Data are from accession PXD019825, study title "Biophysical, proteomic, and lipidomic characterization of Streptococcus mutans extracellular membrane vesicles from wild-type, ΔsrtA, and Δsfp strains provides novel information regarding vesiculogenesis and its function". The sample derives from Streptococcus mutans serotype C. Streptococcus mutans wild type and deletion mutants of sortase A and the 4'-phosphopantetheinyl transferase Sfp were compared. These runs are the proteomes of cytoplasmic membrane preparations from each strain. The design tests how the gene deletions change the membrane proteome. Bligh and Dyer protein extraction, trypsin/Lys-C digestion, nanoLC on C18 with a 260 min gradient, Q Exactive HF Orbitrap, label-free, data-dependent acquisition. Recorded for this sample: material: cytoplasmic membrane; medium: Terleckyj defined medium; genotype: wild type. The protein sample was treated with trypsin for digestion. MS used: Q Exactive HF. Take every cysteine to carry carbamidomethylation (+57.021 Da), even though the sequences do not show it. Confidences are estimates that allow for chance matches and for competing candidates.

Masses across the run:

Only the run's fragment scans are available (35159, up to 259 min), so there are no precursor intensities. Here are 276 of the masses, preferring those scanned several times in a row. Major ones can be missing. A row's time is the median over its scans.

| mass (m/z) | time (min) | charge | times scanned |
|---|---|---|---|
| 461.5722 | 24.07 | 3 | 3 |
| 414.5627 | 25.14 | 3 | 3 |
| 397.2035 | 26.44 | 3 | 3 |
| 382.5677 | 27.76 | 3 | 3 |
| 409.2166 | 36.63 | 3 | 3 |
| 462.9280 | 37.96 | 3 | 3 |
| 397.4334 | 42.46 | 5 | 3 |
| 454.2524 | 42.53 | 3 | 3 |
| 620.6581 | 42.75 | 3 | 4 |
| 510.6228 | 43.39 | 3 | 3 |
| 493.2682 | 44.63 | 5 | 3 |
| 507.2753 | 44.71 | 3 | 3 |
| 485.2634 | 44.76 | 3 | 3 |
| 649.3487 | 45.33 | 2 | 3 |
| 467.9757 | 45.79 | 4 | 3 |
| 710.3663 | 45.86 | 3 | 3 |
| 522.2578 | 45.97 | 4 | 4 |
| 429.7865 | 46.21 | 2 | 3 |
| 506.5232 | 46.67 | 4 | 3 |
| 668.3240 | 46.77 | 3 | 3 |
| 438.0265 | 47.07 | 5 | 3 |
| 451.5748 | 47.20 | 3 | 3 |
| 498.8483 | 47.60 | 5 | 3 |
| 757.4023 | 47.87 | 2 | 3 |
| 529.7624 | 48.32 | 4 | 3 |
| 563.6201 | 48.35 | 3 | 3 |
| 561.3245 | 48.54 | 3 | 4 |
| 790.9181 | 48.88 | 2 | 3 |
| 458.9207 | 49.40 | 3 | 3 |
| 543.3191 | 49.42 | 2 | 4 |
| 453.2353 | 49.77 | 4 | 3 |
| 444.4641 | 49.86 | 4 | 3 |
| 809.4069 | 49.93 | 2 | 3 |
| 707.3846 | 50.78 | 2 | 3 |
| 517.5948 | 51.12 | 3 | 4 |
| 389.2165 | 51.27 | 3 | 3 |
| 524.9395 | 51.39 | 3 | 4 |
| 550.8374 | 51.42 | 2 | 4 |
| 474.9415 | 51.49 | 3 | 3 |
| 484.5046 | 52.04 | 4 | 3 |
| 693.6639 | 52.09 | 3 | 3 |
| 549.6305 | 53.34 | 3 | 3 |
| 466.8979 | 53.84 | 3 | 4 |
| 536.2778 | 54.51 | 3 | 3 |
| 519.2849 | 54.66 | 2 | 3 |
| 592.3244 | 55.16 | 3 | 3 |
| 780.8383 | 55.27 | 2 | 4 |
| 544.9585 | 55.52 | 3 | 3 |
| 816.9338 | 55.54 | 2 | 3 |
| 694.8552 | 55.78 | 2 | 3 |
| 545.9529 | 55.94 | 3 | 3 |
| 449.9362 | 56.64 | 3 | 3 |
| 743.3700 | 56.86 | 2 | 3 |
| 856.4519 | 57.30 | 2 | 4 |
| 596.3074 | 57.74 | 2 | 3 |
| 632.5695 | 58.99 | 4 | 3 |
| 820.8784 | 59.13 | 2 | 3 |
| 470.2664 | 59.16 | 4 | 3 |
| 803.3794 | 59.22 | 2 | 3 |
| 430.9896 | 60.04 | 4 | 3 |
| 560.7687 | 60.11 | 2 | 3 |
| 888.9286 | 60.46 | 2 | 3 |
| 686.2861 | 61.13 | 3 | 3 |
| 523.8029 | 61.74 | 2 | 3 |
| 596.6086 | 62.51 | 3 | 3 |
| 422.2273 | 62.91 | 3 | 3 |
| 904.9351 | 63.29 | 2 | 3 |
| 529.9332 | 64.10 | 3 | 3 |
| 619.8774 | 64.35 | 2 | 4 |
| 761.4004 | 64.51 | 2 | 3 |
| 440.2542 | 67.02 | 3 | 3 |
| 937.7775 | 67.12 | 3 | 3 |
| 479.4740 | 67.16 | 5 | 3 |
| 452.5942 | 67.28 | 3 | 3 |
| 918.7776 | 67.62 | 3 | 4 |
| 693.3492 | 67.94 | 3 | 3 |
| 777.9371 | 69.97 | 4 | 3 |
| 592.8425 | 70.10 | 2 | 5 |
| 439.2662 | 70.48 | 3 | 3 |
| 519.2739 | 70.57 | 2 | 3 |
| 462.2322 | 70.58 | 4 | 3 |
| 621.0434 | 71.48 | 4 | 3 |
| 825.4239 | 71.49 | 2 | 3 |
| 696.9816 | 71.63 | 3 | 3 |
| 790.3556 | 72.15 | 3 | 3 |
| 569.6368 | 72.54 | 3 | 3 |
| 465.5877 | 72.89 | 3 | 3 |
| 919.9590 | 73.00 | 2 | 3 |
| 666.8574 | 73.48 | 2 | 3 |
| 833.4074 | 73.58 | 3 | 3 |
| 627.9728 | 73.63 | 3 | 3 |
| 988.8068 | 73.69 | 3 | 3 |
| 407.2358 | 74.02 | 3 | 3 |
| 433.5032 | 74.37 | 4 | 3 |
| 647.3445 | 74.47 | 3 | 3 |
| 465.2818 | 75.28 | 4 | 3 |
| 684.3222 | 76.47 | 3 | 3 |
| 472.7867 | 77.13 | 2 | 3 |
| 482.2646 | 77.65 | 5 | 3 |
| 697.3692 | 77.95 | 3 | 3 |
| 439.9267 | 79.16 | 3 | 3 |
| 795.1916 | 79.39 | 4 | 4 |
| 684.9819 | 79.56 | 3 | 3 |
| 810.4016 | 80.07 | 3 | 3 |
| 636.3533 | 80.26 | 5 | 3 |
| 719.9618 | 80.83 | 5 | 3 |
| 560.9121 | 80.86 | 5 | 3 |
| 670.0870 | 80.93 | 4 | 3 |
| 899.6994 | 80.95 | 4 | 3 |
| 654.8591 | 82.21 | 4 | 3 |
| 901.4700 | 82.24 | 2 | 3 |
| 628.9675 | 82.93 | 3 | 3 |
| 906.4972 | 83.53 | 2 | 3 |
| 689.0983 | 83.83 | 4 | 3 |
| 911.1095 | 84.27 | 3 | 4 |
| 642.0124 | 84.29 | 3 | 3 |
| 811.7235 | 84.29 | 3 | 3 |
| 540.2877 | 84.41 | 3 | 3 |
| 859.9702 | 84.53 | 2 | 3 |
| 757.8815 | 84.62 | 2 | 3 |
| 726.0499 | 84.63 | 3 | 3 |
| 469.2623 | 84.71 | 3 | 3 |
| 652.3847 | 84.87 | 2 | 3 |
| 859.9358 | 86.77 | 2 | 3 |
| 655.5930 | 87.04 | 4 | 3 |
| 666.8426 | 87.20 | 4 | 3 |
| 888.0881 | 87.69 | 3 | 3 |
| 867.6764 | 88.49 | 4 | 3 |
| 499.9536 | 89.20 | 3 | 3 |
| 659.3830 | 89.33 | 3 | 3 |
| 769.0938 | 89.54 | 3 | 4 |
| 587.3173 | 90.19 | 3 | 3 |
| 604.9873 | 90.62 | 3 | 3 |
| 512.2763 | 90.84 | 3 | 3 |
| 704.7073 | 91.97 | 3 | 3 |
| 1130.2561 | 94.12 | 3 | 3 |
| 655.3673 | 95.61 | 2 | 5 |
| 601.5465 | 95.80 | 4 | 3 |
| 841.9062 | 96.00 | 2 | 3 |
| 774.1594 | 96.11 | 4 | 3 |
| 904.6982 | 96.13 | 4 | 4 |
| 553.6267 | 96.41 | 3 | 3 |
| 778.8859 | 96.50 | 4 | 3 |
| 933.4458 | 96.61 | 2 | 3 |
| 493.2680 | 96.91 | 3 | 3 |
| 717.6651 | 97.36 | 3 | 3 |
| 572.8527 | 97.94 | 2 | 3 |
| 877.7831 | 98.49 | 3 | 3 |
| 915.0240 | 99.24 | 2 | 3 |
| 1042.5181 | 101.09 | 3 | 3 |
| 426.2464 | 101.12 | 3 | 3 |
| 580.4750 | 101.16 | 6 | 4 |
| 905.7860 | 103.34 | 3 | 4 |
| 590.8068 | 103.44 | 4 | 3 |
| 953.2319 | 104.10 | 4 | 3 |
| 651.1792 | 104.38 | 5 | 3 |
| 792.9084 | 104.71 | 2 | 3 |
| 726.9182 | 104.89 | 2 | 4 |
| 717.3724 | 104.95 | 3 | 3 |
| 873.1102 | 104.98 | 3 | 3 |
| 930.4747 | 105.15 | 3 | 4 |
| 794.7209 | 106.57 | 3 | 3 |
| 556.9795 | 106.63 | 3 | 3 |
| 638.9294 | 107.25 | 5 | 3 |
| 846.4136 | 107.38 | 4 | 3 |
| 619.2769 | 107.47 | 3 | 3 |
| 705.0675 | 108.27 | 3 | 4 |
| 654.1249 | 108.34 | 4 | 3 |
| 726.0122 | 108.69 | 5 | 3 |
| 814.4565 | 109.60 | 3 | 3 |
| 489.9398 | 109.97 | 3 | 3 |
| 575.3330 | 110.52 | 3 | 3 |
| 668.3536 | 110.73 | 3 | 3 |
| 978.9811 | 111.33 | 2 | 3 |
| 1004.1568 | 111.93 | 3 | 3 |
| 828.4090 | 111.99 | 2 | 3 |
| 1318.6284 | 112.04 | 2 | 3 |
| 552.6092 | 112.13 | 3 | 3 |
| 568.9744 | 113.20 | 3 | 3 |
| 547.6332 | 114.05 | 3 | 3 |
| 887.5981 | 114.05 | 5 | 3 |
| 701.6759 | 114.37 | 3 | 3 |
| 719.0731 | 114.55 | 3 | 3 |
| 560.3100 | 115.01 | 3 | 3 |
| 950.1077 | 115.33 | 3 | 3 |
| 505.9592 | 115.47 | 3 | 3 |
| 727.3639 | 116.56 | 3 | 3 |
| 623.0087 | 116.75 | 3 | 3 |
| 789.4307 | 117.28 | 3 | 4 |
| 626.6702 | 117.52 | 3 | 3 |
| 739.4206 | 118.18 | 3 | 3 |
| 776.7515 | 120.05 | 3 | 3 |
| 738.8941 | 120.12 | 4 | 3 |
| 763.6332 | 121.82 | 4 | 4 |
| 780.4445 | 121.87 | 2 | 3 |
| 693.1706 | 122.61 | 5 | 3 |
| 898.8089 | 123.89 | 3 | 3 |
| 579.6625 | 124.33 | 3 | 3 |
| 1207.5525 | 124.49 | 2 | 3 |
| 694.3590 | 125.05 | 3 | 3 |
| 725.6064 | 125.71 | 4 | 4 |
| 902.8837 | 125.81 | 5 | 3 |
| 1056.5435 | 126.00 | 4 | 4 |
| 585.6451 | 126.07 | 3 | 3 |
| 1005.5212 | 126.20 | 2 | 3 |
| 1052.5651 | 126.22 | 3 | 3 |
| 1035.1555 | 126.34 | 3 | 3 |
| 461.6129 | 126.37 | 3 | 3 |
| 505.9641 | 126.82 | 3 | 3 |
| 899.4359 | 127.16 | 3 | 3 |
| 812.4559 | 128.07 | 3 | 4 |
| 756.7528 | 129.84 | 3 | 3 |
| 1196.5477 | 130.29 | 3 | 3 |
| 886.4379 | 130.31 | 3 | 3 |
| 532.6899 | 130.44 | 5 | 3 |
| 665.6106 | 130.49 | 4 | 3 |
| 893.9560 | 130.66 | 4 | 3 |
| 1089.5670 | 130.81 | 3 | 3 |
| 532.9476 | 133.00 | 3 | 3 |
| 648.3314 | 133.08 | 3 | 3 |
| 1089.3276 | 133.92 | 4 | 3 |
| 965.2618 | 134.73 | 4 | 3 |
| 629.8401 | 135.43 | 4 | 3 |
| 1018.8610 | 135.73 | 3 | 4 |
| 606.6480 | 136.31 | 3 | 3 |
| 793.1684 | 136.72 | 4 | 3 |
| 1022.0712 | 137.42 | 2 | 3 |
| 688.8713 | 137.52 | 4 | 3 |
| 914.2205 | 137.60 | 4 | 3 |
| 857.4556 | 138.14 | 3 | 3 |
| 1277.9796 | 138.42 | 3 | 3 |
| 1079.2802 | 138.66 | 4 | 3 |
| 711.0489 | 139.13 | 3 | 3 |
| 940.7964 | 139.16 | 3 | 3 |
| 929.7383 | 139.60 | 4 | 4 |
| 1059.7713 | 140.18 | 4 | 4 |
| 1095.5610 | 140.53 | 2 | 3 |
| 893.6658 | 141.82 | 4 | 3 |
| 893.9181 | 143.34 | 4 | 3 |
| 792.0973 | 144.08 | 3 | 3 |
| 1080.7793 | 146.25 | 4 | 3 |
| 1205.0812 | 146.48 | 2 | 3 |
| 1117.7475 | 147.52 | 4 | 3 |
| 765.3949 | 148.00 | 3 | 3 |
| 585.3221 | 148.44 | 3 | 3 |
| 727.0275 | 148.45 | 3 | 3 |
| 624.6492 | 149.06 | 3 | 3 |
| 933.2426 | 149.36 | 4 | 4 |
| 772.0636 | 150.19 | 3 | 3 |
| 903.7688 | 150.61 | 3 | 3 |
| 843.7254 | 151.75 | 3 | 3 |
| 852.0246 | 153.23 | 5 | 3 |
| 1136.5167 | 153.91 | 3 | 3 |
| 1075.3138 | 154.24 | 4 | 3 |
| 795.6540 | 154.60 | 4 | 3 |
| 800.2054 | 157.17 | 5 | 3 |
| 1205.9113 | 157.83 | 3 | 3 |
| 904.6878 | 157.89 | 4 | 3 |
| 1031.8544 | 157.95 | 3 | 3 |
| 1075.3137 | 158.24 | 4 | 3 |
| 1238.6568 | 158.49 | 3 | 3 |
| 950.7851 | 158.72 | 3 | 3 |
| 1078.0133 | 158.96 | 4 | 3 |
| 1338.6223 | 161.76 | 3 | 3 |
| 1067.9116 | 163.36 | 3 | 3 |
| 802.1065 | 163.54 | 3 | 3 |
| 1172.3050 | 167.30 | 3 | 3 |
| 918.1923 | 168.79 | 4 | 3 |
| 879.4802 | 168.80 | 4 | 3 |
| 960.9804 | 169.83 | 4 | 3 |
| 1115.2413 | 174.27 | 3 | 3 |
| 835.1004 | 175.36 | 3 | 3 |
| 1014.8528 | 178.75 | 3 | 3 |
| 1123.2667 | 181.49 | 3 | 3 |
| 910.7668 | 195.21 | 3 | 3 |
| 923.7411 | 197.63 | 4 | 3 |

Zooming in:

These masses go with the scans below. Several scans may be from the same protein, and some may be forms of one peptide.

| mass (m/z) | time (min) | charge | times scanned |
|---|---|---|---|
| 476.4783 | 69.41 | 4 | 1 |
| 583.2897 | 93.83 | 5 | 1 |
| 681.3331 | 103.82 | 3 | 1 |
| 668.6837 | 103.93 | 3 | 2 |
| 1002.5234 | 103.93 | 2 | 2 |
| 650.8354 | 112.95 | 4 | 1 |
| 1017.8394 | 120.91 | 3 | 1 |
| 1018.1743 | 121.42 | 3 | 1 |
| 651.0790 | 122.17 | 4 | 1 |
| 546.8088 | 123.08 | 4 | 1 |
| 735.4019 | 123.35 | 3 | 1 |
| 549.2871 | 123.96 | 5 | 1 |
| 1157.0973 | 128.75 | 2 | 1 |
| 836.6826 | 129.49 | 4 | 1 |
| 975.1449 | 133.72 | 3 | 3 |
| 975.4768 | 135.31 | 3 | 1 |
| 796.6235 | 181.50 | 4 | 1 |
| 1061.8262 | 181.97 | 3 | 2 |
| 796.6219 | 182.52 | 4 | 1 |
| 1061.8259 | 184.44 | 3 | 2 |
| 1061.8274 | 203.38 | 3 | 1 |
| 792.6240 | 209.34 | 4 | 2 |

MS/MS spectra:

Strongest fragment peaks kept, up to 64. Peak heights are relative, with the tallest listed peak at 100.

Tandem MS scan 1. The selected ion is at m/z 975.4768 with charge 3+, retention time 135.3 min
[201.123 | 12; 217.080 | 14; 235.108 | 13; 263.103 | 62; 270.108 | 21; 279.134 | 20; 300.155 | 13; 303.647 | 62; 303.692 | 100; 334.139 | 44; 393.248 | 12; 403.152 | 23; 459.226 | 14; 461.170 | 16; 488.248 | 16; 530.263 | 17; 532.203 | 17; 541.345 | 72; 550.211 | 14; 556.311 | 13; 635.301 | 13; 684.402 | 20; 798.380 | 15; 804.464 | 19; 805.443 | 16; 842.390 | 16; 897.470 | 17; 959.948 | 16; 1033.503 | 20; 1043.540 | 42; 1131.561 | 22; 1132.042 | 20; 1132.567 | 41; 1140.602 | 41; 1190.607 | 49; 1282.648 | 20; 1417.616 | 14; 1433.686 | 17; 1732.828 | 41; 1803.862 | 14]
Peak annotations: {"393.248": "y3+ +FVK", "556.311": "y4+ +Y", "684.402": "y5+ +K", "1043.540": "y8+ +PFD", "1190.607": "y9+ +F", "1433.686": "y11+ +QD", "1732.828": "y14+ +GEI", "1803.862": "y15+ +A", "959.948": "y16++ +N[Deamidated]", "1033.503": "y17++ +F", "1131.561": "y19++ +PV", "263.103": "b2+ +FD", "334.139": "b3+ +A", "550.211": "b5+ +SE", "403.152": "b4-H2O+", "532.203": "b5-H2O+", "235.108": "a2+", "300.155": "internal-GEI", "488.248": "internal-PFDK", "798.380": "internal-PFDKYF"}
Proposed sequence: FDASEIPVFN[Deamidated]AGEIQDFPFDKYFVK, probable / FDASEIPVFNAGEIQDFPFDKYFVK at M+1, unlikely
Deamidation and a 13C precursor both add about 1 Da.

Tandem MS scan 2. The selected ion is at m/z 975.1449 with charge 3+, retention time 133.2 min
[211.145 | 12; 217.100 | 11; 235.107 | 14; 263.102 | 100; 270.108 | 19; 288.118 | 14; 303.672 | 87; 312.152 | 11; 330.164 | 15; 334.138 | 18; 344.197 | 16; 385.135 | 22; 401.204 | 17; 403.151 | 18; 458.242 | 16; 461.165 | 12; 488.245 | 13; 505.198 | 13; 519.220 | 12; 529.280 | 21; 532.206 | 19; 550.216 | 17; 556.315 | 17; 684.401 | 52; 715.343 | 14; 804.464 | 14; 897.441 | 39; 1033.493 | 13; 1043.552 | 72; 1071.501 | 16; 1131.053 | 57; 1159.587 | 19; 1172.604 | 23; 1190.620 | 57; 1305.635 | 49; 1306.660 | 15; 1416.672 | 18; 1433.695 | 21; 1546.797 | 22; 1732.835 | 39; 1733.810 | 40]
Against scan 1, the neutral mass is about 1.00 Da lighter. Shared peaks include scan 1's b3+, b5+, y4+, y5+, y8+, y9+, y11+ and y14+. Moved by the same mass, divided by the ion's charge: that scan's y19++ to 1131.053.
Peak annotations: {"556.315": "y4+", "684.401": "y5+ +K", "1043.552": "y8+ +PFD", "1190.620": "y9+ +F", "1305.635": "y10+ +D", "1433.695": "y11+ +Q", "1546.797": "y12+ +I", "1732.835": "y14+ +GE", "1131.053": "y19++", "263.102": "b2+ +FD", "334.138": "b3+ +A", "550.216": "b5+ +SE", "1733.810": "b16+", "1172.604": "y9-H2O+", "1416.672": "y11-NH3+", "532.206": "b5-H2O+", "235.107": "a2+", "211.145": "internal-IP", "270.108": "internal-ASE-H2O", "288.118": "internal-ASE", "312.152": "internal-SEI-H2O", "330.164": "internal-SEI", "344.197": "internal-PVF", "401.204": "internal-ASEI", "488.245": "internal-PFDK"}
Proposed sequence: FDASEIPVFNAGEIQDFPFDKYFVK, confident

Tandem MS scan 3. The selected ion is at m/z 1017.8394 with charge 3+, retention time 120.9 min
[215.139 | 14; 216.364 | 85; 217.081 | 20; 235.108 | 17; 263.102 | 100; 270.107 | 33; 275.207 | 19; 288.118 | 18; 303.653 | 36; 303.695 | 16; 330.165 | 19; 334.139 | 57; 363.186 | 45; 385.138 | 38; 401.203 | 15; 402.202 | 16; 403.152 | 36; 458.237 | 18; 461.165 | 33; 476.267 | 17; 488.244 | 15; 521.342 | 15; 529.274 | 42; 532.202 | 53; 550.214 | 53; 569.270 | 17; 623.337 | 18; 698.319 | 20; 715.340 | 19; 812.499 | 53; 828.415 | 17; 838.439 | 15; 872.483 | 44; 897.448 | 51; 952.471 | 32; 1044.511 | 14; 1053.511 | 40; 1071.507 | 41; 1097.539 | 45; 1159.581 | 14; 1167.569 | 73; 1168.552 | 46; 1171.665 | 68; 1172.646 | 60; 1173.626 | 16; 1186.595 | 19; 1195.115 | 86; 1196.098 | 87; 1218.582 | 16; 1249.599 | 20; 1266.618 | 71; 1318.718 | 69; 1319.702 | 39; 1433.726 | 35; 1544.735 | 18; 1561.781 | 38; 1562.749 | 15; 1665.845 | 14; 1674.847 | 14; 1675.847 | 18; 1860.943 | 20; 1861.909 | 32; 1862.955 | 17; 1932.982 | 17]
Compared with scan 2, the neutral mass is about 128.08 Da heavier. Recurring here: scan 2's b2+, b3+ and b5+. Shifted by that mass: that scan's y5+ to 812.499 (y6+ here), y9+ to 1318.718 (y10+ here), y10+ to 1433.726 (y11+ here), y11+ to 1561.781 (y12+ here), y14+ to 1860.943 (y15+ here).
Peak annotations: {"275.207": "y2+ +KK", "521.342": "y4+ +FV", "812.499": "y6+ +KY", "1171.665": "y9+ +PFD", "1318.718": "y10+ +F", "1433.726": "y11+ +D", "1561.781": "y12+ +Q", "1860.943": "y15+ +GEI", "1195.115": "y20++", "263.102": "b2+ +FD", "334.139": "b3+ +A", "550.214": "b5+ +SE", "1186.595": "y20-NH3++", "532.202": "b5-H2O+", "235.108": "a2+", "270.107": "internal-ASE-H2O", "288.118": "internal-ASE", "330.165": "internal-SEI", "401.203": "internal-ASEI", "458.237": "internal-PVFN", "529.274": "internal-PVFNA"}
Proposed sequence: FDASEIPVFNAGEIQDFPFDKYFVKK, probable

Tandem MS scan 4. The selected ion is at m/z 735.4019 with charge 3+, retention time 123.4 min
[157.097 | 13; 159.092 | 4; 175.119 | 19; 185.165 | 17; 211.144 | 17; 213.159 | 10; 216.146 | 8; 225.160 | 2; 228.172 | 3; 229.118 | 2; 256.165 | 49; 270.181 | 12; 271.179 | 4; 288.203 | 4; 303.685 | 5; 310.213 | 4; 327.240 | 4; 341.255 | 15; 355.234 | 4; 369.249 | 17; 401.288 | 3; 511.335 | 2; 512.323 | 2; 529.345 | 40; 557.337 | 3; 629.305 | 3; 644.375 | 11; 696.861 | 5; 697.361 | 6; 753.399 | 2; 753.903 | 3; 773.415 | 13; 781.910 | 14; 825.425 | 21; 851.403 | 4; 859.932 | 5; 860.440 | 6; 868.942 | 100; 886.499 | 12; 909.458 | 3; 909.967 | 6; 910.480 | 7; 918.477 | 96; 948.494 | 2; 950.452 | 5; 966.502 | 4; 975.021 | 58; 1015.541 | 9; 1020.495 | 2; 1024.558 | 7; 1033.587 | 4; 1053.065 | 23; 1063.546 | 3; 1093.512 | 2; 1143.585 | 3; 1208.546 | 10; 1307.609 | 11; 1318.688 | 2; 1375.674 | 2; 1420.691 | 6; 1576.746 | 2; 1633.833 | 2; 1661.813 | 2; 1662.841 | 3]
Peak annotations: none made
Proposed sequence: unidentified

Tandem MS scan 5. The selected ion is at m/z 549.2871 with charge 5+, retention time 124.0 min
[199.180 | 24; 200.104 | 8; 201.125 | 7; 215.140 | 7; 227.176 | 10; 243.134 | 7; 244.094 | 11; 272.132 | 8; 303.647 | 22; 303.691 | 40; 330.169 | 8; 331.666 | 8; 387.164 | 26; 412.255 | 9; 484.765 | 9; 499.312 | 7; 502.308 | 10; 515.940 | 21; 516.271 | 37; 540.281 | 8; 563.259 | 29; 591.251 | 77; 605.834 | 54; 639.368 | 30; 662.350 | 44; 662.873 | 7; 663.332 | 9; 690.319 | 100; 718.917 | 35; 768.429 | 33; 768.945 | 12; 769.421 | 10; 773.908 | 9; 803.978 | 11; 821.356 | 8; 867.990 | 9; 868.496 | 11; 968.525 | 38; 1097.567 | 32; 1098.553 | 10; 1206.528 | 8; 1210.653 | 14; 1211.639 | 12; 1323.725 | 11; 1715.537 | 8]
Peak annotations: {"502.308": "y4+", "639.368": "y5+ +H", "968.525": "y8+ +SLE", "484.765": "y8++", "1097.567": "y9+ +E", "1210.653": "y10+ +L", "605.834": "y10++", "1323.725": "y11+ +I", "718.917": "y12++ +L", "803.978": "y14++ +AV", "867.990": "y16++ +GA", "272.132": "b2+ +DR", "387.164": "b3+ +N[Deamidated]", "591.251": "b5+ +GF", "690.319": "b6+ +V", "821.356": "b7+ +M", "1206.528": "b12+", "540.281": "y9-H2O++", "563.259": "a5+", "199.180": "internal-LI-CO", "200.104": "internal-AQ", "201.125": "internal-SL", "215.140": "internal-LE-CO", "227.176": "internal-LI", "243.134": "internal-LE", "244.094": "internal-GEG", "868.496": "y16++ isotope"}
Proposed sequence: DRN[Deamidated]GFVMGEGAAVLILESLEHAQKR at M+1, probable

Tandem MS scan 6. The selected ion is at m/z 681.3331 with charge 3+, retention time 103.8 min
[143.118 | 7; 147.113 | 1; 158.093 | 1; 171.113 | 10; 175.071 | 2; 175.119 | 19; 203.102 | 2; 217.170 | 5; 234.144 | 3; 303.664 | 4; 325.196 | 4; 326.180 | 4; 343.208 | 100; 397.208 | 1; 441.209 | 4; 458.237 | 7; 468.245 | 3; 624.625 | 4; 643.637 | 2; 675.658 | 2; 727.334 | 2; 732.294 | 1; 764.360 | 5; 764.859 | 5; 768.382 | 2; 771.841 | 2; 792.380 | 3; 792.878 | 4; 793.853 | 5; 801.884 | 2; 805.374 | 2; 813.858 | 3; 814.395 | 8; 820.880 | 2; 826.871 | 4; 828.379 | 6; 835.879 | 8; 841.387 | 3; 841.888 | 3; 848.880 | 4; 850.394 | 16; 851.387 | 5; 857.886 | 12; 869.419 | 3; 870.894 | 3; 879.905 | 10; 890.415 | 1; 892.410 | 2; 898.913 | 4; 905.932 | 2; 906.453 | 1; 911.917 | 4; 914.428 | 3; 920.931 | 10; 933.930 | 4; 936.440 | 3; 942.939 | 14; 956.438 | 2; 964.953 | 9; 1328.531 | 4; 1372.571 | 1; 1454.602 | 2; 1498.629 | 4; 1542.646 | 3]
Peak annotations: {"175.119": "y1+ +R", "343.208": "y3+ +PA", "458.237": "y4+ +D", "851.387": "y16++", "879.905": "y17++ +G", "936.440": "y18++ +I", "964.953": "y19++ +G", "643.637": "y19+++", "171.113": "b2+ +IG", "158.093": "y1-NH3+", "325.196": "y3-H2O+", "326.180": "y3-NH3+", "441.209": "y4-NH3+", "870.894": "y17-H2O++", "956.438": "y19-NH3++", "143.118": "a2+", "675.658": "prec-NH3+++", "203.102": "internal-TT"}
Proposed sequence: IGIGGFNALTALSTTEDPAR plus a calcium ion in place of two protons (+37.947 Da), site not determined, possible

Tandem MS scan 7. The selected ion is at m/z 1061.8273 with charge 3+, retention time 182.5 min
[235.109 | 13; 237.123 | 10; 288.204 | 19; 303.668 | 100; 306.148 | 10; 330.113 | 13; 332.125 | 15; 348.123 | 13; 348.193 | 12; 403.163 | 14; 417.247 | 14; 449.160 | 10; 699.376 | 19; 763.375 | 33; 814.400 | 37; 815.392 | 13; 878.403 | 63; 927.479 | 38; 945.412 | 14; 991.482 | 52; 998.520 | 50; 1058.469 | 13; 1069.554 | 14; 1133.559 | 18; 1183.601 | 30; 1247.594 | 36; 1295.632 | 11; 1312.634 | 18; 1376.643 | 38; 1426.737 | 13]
Peak annotations: {"288.204": "y2+ +IR", "417.247": "y3+ +E", "763.375": "y6+ +M[Oxidation]AQ", "878.403": "y7+ +D", "991.482": "y8+ +L", "1133.559": "y10+ +AA", "1247.594": "y11+ +N", "1376.643": "y12+ +E", "348.123": "b3+ +MDT", "945.412": "b8+", "1058.469": "b9+ +I", "699.376": "y6-CH4SO+", "814.400": "y7-CH4SO+", "998.520": "y9-CH4SO+", "1069.554": "y10-CH4SO+", "1183.601": "y11-CH4SO+", "330.113": "b3-H2O+", "235.109": "internal-YA", "332.125": "internal-AME", "348.193": "internal-LYA", "403.163": "internal-AAME"}
Proposed sequence: MDTYSLYAIYAAMEAIENAALDM[Oxidation]AQEIR, probable

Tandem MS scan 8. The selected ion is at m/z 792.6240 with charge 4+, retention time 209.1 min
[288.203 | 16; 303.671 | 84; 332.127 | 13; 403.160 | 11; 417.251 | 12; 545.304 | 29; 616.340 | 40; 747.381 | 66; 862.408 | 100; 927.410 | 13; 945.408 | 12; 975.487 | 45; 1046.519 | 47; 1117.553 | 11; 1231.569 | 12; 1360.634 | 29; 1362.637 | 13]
Against scan 7, the neutral mass is about 15.99 Da lighter. Shared peaks include that scan's b8+, y2+ and y3+. Shifted by that mass: scan 7's y6+ to 747.381, y7+ to 862.408, y8+ to 975.487, y10+ to 1117.553, y12+ to 1360.634.
Peak annotations: {"288.203": "y2+ +IR", "417.251": "y3+ +E", "545.304": "y4+ +Q", "616.340": "y5+ +A", "747.381": "y6+ +M", "862.408": "y7+ +D", "975.487": "y8+ +L", "1046.519": "y9+ +A", "1117.553": "y10+ +A", "1360.634": "y12+ +EN", "945.408": "b8+", "927.410": "b8-H2O+", "332.127": "internal-AME"}
Proposed sequence: MDTYSLYAIYAAMEAIENAALDMAQEIR, probable

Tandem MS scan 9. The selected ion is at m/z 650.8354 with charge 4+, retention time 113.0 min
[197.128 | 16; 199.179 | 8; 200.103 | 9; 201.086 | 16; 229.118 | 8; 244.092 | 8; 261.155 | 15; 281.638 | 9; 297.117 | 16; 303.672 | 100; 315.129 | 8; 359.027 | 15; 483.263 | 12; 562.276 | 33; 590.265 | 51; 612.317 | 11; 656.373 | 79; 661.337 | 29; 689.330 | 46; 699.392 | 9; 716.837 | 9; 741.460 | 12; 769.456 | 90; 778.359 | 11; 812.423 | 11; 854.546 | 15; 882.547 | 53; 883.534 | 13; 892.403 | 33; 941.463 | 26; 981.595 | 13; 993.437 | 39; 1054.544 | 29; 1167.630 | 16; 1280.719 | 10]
Peak annotations: {"483.263": "y4+", "612.317": "y5+ +E", "812.423": "y7+ +SL", "941.463": "y8+ +E", "1054.544": "y9+ +L", "1167.630": "y10+ +I", "1280.719": "y11+ +L", "590.265": "b5+", "689.330": "b6+ +V", "661.337": "a6+", "200.103": "internal-GAA", "244.092": "internal-GEG", "315.129": "internal-GEGA"}
Proposed sequence: DRNGFVM[Oxidation]GEGAAVLILESLEHAQK, probable

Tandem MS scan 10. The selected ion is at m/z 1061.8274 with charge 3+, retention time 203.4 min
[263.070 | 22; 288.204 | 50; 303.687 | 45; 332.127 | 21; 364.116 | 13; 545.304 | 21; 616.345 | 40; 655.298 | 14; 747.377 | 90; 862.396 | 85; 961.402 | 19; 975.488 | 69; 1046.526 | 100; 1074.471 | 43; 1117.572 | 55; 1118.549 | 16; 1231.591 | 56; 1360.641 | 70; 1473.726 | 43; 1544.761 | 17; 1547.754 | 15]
Against scan 8, this peptide measures about 15.99 Da heavier. Shared peaks include scan 8's y4+, y5+, y6+, y7+, y8+, y9+, y10+ and y12+. Moved by the same mass: scan 8's b8+ to 961.402.
Peak annotations: {"288.204": "y2+ +IR", "545.304": "y4+ +QE", "616.345": "y5+ +A", "747.377": "y6+ +M", "862.396": "y7+ +D", "975.488": "y8+ +L", "1046.526": "y9+ +A", "1117.572": "y10+ +A", "1231.591": "y11+ +N", "1360.641": "y12+ +E", "1473.726": "y13+ +I", "1544.761": "y14+ +A", "263.070": "b2+ +M[Oxidation]D", "364.116": "b3+ +T", "961.402": "b8+", "1074.471": "b9+ +I", "332.127": "internal-AME"}
Proposed sequence: M[Oxidation]DTYSLYAIYAAMEAIENAALDMAQEIR, confident

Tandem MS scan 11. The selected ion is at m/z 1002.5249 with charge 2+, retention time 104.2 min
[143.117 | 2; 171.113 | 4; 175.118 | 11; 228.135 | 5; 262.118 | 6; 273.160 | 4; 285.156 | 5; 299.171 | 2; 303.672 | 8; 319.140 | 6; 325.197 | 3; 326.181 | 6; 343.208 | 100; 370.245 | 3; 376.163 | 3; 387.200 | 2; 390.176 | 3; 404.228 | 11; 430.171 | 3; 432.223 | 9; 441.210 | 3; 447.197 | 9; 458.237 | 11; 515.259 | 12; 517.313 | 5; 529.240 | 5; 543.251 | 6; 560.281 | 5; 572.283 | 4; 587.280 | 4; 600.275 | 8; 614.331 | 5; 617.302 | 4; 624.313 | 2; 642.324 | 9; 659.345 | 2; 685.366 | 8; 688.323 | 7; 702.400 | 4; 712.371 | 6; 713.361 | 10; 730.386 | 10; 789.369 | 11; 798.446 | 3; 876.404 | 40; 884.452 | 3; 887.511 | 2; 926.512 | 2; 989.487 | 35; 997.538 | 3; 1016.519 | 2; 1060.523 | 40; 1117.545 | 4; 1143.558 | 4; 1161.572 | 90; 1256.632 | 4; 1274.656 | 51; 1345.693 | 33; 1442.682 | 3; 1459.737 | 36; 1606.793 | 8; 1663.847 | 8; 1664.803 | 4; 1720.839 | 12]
Peak annotations: {"175.118": "y1+ +R", "343.208": "y3+ +PA", "458.237": "y4+ +D", "587.280": "y5+ +E", "688.323": "y6+ +T", "789.369": "y7+ +T", "876.404": "y8+ +S", "989.487": "y9+ +L", "1060.523": "y10+ +A", "1161.572": "y11+ +T", "1274.656": "y12+ +L", "1345.693": "y13+ +A", "1459.737": "y14+ +N", "1606.793": "y15+ +F", "1720.839": "y17+ +GG", "171.113": "b2+ +IG", "659.345": "b7+", "730.386": "b8+ +A", "325.197": "y3-H2O+", "326.181": "y3-NH3+", "441.210": "y4-NH3+", "1143.558": "y11-H2O+", "572.283": "y11-H2O++", "642.324": "b7-NH3+", "712.371": "b8-H2O+", "713.361": "b8-NH3+", "926.512": "b10-H2O+", "997.538": "b11-H2O+", "143.117": "a2+", "228.135": "internal-GIG", "262.118": "internal-FN", "285.156": "internal-GIGG", "299.171": "internal-NAL", "319.140": "internal-GFN", "376.163": "internal-GGFN", "390.176": "internal-GFNA"}
Proposed sequence: IGIGGFNALTALSTTEDPAR, confident

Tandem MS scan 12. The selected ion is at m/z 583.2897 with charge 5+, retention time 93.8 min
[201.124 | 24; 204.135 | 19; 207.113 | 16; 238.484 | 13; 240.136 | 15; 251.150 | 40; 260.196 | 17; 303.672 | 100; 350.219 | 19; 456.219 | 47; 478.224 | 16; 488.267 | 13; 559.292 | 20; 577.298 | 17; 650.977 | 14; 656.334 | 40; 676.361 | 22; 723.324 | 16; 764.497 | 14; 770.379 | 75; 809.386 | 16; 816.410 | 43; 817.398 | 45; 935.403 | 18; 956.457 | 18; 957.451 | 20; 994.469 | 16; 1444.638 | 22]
Peak annotations: {"204.135": "y2+ +GK", "456.219": "y4+ +HD", "656.334": "y6+ +SL", "770.379": "y7+ +N", "956.457": "y8+ +W", "1444.638": "y12+", "676.361": "b7+"}
Proposed sequence: VVVTGYGVTSPIGHTPEDFWNSLHDGK, probable

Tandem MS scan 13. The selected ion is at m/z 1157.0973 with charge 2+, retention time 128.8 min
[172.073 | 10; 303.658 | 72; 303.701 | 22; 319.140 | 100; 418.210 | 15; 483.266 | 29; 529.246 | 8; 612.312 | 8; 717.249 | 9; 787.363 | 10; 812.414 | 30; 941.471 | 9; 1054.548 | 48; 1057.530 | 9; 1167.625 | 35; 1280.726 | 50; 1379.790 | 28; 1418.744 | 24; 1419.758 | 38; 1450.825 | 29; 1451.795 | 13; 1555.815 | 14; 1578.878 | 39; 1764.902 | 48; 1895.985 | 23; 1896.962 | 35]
Against scan 9, this peptide measures about 287.13 Da lighter. The peaks in common include scan 9's y4+, y5+, y7+, y8+, y9+, y10+ and y11+.
Peak annotations: {"483.266": "y4+", "612.312": "y5+ +E", "812.414": "y7+ +SL", "941.471": "y8+ +E", "1054.548": "y9+ +L", "1167.625": "y10+ +I", "1280.726": "y11+ +L", "1379.790": "y12+ +V", "1450.825": "y13+ +A", "1578.878": "y15+ +GA", "1895.985": "y18+ +MGE", "172.073": "b2+ +NG", "319.140": "b3+ +F", "418.210": "b4+ +V"}
Proposed sequence: NGFVMGEGAAVLILESLEHAQK, confident

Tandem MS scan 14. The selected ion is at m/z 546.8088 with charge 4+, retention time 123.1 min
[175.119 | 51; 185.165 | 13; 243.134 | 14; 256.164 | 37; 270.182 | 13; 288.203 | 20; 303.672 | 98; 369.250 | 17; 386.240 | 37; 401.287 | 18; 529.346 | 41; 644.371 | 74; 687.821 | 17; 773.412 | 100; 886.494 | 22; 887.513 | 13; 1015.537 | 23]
Peak annotations: {"175.119": "y1+ +R", "288.203": "y2+ +I", "401.287": "y3+ +I", "529.346": "y4+ +Q", "644.371": "y5+ +D", "773.412": "y6+ +E", "886.494": "y7+ +L", "1015.537": "y8+ +E", "256.164": "b3+ +VGV", "369.250": "b4+ +I", "243.134": "internal-EL", "270.182": "internal-GVI"}
Proposed sequence: VGVIVSSGIGGLQELEDQIIR at M+2, confident

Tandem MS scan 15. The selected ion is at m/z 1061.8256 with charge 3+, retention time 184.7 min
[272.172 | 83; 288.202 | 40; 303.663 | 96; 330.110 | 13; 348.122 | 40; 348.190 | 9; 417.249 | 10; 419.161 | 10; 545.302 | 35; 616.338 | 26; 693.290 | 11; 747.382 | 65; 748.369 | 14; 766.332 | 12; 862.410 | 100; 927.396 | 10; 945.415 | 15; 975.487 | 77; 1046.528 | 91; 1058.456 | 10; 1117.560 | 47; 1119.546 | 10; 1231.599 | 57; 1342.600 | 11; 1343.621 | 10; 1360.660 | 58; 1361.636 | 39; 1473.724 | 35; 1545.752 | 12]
The same precursor as scan 7, but 2 min later. A modification may sit on another residue here, which would move the fragments between the two sites. Shared peaks include scan 7's b3+, b8+, y2+ and y3+.
Peak annotations: {"288.202": "y2+ +IR", "417.249": "y3+ +E", "545.302": "y4+ +Q", "616.338": "y5+ +A", "747.382": "y6+ +M", "862.410": "y7+ +D", "975.487": "y8+ +L", "1046.528": "y9+ +A", "1117.560": "y10+ +A", "1231.599": "y11+ +N", "1360.660": "y12+ +E", "1473.724": "y13+ +I", "348.122": "b3+ +MDT", "945.415": "b8+", "1343.621": "y12-NH3+", "330.110": "b3-H2O+", "693.290": "b6-H2O+", "927.396": "b8-H2O+", "348.190": "internal-LYA", "419.161": "internal-AAM[Oxidation]E"}
Proposed sequence: MDTYSLYAIYAAM[Oxidation]EAIENAALDMAQEIR, confident

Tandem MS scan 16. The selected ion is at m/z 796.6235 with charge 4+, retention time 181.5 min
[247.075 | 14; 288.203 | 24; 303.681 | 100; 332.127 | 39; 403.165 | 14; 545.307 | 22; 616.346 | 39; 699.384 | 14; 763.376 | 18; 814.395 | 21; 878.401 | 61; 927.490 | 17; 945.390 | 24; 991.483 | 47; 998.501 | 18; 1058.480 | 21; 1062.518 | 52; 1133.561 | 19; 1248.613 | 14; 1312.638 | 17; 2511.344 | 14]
Same neutral mass as scan 10, in a different charge state, but 22 min earlier. A modification may sit on another residue here, which would move the fragments between the two sites. Shared peaks include scan 10's y2+, y4+ and y5+.
Peak annotations: {"288.203": "y2+ +IR", "545.307": "y4+ +QE", "616.346": "y5+ +A", "763.376": "y6+ +M[Oxidation]", "878.401": "y7+ +D", "991.483": "y8+ +L", "1062.518": "y9+ +A", "1133.561": "y10+ +A", "247.075": "b2+ +MD", "945.390": "b8+", "1058.480": "b9+ +I", "927.490": "y8-CH4SO+", "332.127": "internal-AME", "403.165": "internal-AAME"}
Proposed sequence: MDTYSLYAIYAAMEAIENAALDM[Oxidation]AQEIR, probable

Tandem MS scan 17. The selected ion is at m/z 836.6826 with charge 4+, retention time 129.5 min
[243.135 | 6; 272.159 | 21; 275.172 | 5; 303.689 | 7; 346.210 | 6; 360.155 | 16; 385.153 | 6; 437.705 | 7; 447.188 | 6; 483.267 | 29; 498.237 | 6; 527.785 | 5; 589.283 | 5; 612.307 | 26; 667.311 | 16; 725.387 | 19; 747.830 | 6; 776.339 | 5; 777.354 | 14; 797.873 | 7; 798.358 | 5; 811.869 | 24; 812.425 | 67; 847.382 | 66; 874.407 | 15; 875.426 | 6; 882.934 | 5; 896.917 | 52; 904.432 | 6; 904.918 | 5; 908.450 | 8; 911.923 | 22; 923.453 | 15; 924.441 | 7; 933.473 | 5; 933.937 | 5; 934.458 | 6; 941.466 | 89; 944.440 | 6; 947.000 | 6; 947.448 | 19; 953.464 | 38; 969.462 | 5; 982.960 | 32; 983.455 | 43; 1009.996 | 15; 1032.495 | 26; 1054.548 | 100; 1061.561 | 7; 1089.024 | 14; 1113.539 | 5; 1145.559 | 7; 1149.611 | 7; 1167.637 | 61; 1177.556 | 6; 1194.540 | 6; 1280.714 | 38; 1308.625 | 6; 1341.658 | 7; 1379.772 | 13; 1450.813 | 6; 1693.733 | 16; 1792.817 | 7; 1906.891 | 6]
Relative to scan 13, the neutral mass is about 1030.52 Da heavier. Shared peaks include that scan's y5+, y7+, y8+, y9+, y10+, y11+, y12+ and y13+.
Peak annotations: {"275.172": "y2+ +QK", "346.210": "y3+ +A", "483.267": "y4+ +H", "612.307": "y5+ +E", "725.387": "y6+ +L", "812.425": "y7+ +S", "941.466": "y8+ +E", "1054.548": "y9+ +L", "527.785": "y9++", "1167.637": "y10+ +I", "1280.714": "y11+ +L", "1379.772": "y12+ +V", "1450.813": "y13+ +A", "272.159": "b3+ +SAI", "1145.559": "b10+", "589.283": "b16+++", "911.923": "b17++ +G", "947.448": "b18++ +A", "982.960": "b19++ +A", "1032.495": "b20++ +V", "1089.024": "b21++ +L", "923.453": "y8-H2O+", "924.441": "y8-NH3+", "1149.611": "y10-H2O+", "874.407": "b16-H2O++", "243.135": "internal-LE", "360.155": "internal-PFD", "983.455": "b19++ isotope"}
Proposed sequence: SAIPFDKDRN[Deamidated]GFVMGEGAAVLILESLEHAQK, probable

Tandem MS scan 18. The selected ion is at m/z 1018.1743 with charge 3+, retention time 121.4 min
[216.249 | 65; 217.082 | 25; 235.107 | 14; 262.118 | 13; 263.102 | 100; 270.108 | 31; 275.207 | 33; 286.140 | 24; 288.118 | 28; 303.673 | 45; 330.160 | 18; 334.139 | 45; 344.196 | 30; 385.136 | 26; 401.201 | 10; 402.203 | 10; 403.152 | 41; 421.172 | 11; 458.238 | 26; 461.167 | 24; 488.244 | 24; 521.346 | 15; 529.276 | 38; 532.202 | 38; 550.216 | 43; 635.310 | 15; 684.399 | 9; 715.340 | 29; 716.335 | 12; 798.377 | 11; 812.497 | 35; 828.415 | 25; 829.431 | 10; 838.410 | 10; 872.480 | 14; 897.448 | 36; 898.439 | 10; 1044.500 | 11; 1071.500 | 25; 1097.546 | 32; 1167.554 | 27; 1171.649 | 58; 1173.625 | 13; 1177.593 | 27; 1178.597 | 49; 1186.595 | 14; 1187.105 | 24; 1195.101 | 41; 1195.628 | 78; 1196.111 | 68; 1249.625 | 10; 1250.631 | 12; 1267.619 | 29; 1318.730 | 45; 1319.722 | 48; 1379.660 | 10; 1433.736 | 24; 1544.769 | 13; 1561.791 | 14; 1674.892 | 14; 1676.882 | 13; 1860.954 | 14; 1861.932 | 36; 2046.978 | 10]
Peak annotations: {"275.207": "y2+ +KK", "521.346": "y4+ +FV", "684.399": "y5+ +Y", "812.497": "y6+ +K", "1171.649": "y9+ +PFD", "1318.730": "y10+ +F", "1433.736": "y11+ +D", "1561.791": "y12+ +Q", "1674.892": "y13+ +I", "1860.954": "y15+ +GE", "1195.101": "y20++", "263.102": "b2+ +FD", "334.139": "b3+ +A", "421.172": "b4+ +S", "550.216": "b5+ +E", "1544.769": "y12-NH3+", "829.431": "y13-NH3++", "1186.595": "y20-NH3++", "532.202": "b5-H2O+", "235.107": "a2+", "270.108": "internal-ASE-H2O", "288.118": "internal-ASE", "344.196": "internal-PVF", "401.201": "internal-ASEI", "458.238": "internal-PVFN", "529.276": "internal-PVFNA", "798.377": "internal-PFDKYF", "1187.105": "y20-NH3++ isotope"}
Proposed sequence: FDASEIPVFNAGEIQDFPFDKYFVKK at M+1, probable / FDASEIPVFN[Deamidated]AGEIQDFPFDKYFVKK, unlikely

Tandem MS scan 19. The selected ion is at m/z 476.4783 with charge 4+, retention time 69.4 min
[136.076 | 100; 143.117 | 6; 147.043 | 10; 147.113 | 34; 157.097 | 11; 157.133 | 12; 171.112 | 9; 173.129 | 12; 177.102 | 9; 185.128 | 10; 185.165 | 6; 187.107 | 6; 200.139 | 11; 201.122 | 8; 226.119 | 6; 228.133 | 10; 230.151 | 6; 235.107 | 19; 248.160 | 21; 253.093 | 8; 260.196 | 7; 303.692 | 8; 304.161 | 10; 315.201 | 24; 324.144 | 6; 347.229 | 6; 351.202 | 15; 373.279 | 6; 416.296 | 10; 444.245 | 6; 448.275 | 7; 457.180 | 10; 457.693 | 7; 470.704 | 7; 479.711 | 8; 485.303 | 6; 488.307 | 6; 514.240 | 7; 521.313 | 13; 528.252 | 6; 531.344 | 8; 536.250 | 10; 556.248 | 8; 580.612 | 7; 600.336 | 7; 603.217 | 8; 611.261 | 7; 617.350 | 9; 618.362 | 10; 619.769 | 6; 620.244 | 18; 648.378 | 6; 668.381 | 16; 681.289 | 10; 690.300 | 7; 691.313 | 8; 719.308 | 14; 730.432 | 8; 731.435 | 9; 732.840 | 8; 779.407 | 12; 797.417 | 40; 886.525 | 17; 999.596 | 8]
Peak annotations: {"147.113": "y1+ +K", "248.160": "y2+ +T", "448.275": "y4+ +SI", "479.711": "y10++", "536.250": "y11++ +L", "580.612": "y17+++", "620.244": "b5+", "719.308": "b6+ +V", "230.151": "y2-H2O+", "470.704": "y10-H2O++", "691.313": "a6+", "457.180": "internal-GFHD", "136.076": "immonium Y"}
Proposed sequence: YGFHDVILAGGSEASITK with a calcium ion in place of two protons (+37.947 Da) (unlocalised), possible

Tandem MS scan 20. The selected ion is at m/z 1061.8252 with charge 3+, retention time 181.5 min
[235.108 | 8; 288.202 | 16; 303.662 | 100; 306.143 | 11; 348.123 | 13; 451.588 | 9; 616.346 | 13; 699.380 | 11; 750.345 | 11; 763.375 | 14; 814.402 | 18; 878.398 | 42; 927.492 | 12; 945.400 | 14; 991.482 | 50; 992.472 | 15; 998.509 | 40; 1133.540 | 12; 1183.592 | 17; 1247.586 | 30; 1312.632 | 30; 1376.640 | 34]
The same precursor as scan 15, but 3 min earlier. A modification may sit on another residue here, which would move the fragments between the two sites. Shared peaks include that scan's b3+, b8+, y2+ and y5+.
Peak annotations: {"288.202": "y2+ +IR", "616.346": "y5+ +AQE", "763.375": "y6+ +M[Oxidation]", "878.398": "y7+ +D", "991.482": "y8+ +L", "1247.586": "y11+ +NAA", "1376.640": "y12+ +E", "348.123": "b3+ +MDT", "945.400": "b8+", "699.380": "y6-CH4SO+", "814.402": "y7-CH4SO+", "927.492": "y8-CH4SO+", "235.108": "internal-YA", "306.143": "internal-YAA"}
Proposed sequence: MDTYSLYAIYAAMEAIENAALDM[Oxidation]AQEIR, probable

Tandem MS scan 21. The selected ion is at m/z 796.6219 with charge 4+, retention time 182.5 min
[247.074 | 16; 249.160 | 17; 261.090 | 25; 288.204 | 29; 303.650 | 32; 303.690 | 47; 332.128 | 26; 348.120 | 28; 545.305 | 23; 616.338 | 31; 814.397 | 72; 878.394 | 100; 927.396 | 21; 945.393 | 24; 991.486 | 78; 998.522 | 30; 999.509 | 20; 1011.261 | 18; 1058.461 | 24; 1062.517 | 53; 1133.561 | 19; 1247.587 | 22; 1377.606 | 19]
The same neutral mass as scan 7, at another charge and at about the same time. Shared peaks include scan 7's b3+, b8+, y2+, y7+, y8+, y10+ and y11+.
Peak annotations: {"288.204": "y2+ +IR", "545.305": "y4+ +QE", "616.338": "y5+ +A", "878.394": "y7+ +DM[Oxidation]", "991.486": "y8+ +L", "1062.517": "y9+ +A", "1133.561": "y10+ +A", "1247.587": "y11+ +N", "247.074": "b2+ +MD", "348.120": "b3+ +T", "945.393": "b8+", "814.397": "y7-CH4SO+", "998.522": "y9-CH4SO+", "927.396": "b8-H2O+", "261.090": "internal-ME", "332.128": "internal-AME"}
Proposed sequence: MDTYSLYAIYAAMEAIENAALDM[Oxidation]AQEIR, probable

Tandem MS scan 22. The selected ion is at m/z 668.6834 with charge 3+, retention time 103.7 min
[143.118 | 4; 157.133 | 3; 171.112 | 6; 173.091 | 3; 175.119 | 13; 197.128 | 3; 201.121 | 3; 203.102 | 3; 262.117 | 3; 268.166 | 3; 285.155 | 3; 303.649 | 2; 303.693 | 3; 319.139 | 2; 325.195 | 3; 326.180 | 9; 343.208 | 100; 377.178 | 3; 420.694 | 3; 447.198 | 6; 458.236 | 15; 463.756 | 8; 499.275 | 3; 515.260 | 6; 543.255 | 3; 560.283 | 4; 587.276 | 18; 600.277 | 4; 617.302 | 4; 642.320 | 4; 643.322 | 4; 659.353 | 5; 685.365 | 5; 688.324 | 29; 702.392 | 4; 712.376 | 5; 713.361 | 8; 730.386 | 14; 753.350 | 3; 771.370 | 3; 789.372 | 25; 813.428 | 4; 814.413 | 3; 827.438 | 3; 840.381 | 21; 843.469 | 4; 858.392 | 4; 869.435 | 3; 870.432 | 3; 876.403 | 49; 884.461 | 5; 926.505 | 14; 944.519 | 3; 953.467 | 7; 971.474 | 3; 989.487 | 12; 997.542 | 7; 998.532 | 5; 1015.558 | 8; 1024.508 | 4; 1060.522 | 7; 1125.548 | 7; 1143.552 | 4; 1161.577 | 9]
Same neutral mass as scan 11, at another charge. Recurring here: scan 11's y4+, y5+, y6+, y7+, y8+, y9+, y10+ and y11+.
Peak annotations: {"175.119": "y1+ +R", "343.208": "y3+ +PA", "458.236": "y4+ +D", "587.276": "y5+ +E", "688.324": "y6+ +T", "789.372": "y7+ +T", "876.403": "y8+ +S", "989.487": "y9+ +L", "1060.522": "y10+ +A", "1161.577": "y11+ +T", "171.112": "b2+ +IG", "659.353": "b7+", "730.386": "b8+ +A", "843.469": "b9+ +L", "944.519": "b10+ +T", "1015.558": "b11+ +A", "325.195": "y3-H2O+", "326.180": "y3-NH3+", "858.392": "y8-H2O+", "971.474": "y9-H2O+", "1143.552": "y11-H2O+", "642.320": "b7-NH3+", "712.376": "b8-H2O+", "713.361": "b8-NH3+", "926.505": "b10-H2O+", "997.542": "b11-H2O+", "998.532": "b11-NH3+", "143.118": "a2+", "702.392": "a8+", "173.091": "internal-TA", "201.121": "internal-LS", "203.102": "internal-TT", "262.117": "internal-FN", "285.155": "internal-GIGG", "319.139": "internal-GFN"}
Proposed sequence: IGIGGFNALTALSTTEDPAR, confident

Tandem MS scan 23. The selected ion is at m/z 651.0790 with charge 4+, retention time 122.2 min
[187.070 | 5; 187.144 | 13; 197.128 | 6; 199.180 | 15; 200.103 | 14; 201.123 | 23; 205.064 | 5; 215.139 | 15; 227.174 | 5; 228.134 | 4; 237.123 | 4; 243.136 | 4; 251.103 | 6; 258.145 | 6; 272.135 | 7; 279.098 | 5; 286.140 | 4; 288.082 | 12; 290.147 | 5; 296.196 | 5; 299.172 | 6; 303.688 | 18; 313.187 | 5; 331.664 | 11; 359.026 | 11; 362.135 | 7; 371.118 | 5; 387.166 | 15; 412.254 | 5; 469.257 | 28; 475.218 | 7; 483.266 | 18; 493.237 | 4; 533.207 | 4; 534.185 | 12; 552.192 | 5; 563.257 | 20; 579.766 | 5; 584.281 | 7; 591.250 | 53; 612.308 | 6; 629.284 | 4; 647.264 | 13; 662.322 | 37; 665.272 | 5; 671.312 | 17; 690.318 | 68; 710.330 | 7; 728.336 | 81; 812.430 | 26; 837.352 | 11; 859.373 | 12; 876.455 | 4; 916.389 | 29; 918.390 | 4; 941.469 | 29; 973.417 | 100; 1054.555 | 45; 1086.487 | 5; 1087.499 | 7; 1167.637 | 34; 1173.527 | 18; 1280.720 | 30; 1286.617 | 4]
Compared with scan 9, this peptide measures about 0.97 Da heavier. Shared peaks include scan 9's y4+, y5+, y7+, y8+, y9+, y10+ and y11+. Shifted by that mass: scan 9's b5+ to 591.250, b6+ to 690.318.
Peak annotations: {"483.266": "y4+", "612.308": "y5+ +E", "812.430": "y7+ +SL", "941.469": "y8+ +E", "1054.555": "y9+ +L", "1167.637": "y10+ +I", "1280.720": "y11+ +L", "272.135": "b2+ +DR", "387.166": "b3+ +N[Deamidated]", "591.250": "b5+ +GF", "690.318": "b6+ +V", "837.352": "b7+ +M[Oxidation]", "258.145": "y2-NH3+", "563.257": "a5+", "662.322": "a6+", "200.103": "internal-GAA", "299.172": "internal-GAAV"}
Proposed sequence: DRN[Deamidated]GFVM[Oxidation]GEGAAVLILESLEHAQK, confident

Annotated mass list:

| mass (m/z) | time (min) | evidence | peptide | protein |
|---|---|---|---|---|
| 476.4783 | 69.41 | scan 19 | YGFHDVILAGGSEASITK + a calcium ion in place of two protons (+37.947 Da) (site open) (only a guess) | fabF, if the peptide is right |
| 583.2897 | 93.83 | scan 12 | VVVTGYGVTSPIGHTPEDFWNSLHDGK | fabF |
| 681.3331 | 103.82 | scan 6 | IGIGGFNALTALSTTEDPAR with a calcium ion in place of two protons (+37.947 Da); the site is not settled (only a guess) | fabF, if the peptide is right |
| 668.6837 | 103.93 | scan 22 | IGIGGFNALTALSTTEDPAR | fabF |
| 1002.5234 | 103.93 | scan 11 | IGIGGFNALTALSTTEDPAR | fabF |
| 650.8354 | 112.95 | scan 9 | DRNGFVM[Oxidation]GEGAAVLILESLEHAQK | fabF |
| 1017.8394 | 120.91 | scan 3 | FDASEIPVFNAGEIQDFPFDKYFVKK | fabF |
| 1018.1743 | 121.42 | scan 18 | FDASEIPVFNAGEIQDFPFDKYFVKK at M+1 (modification uncertain) | fabF |
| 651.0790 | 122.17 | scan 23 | DRN[Deamidated]GFVM[Oxidation]GEGAAVLILESLEHAQK | fabF |
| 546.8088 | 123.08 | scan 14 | VGVIVSSGIGGLQELEDQIIR at M+2 | fabF |
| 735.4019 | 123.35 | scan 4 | not assigned | - |
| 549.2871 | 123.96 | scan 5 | DRN[Deamidated]GFVMGEGAAVLILESLEHAQKR at M+1 | fabF |
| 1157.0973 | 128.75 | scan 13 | NGFVMGEGAAVLILESLEHAQK | fabF |
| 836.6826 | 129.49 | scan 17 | SAIPFDKDRN[Deamidated]GFVMGEGAAVLILESLEHAQK | fabF |
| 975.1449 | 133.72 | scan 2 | FDASEIPVFNAGEIQDFPFDKYFVK | fabF |
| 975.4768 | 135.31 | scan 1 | FDASEIPVFN[Deamidated]AGEIQDFPFDKYFVK | fabF |
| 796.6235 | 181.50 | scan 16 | MDTYSLYAIYAAMEAIENAALDM[Oxidation]AQEIR | fabF |
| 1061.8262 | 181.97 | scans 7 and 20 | MDTYSLYAIYAAMEAIENAALDM[Oxidation]AQEIR | fabF |
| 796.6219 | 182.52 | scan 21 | MDTYSLYAIYAAMEAIENAALDM[Oxidation]AQEIR | fabF |
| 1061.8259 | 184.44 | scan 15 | MDTYSLYAIYAAM[Oxidation]EAIENAALDMAQEIR | fabF |
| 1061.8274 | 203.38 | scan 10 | M[Oxidation]DTYSLYAIYAAMEAIENAALDMAQEIR | fabF |
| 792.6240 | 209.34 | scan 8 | MDTYSLYAIYAAMEAIENAALDMAQEIR | fabF |

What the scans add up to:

- Scans 1, 2, 3, 5, 7, 8, 9, 10, 11, 12, 13, 14, 15, 16, 17, 18, 20, 21, 22 and 23: 10 peptides of 3-oxoacyl-[acyl-carrier-protein] synthase 2 (fabF, A0AAX1K2D4). These scans cover residues 6-32, 41-66, 71-98, 101-121 and 198-249 of its 410 residues. Scans 6 and 19 may belong here too.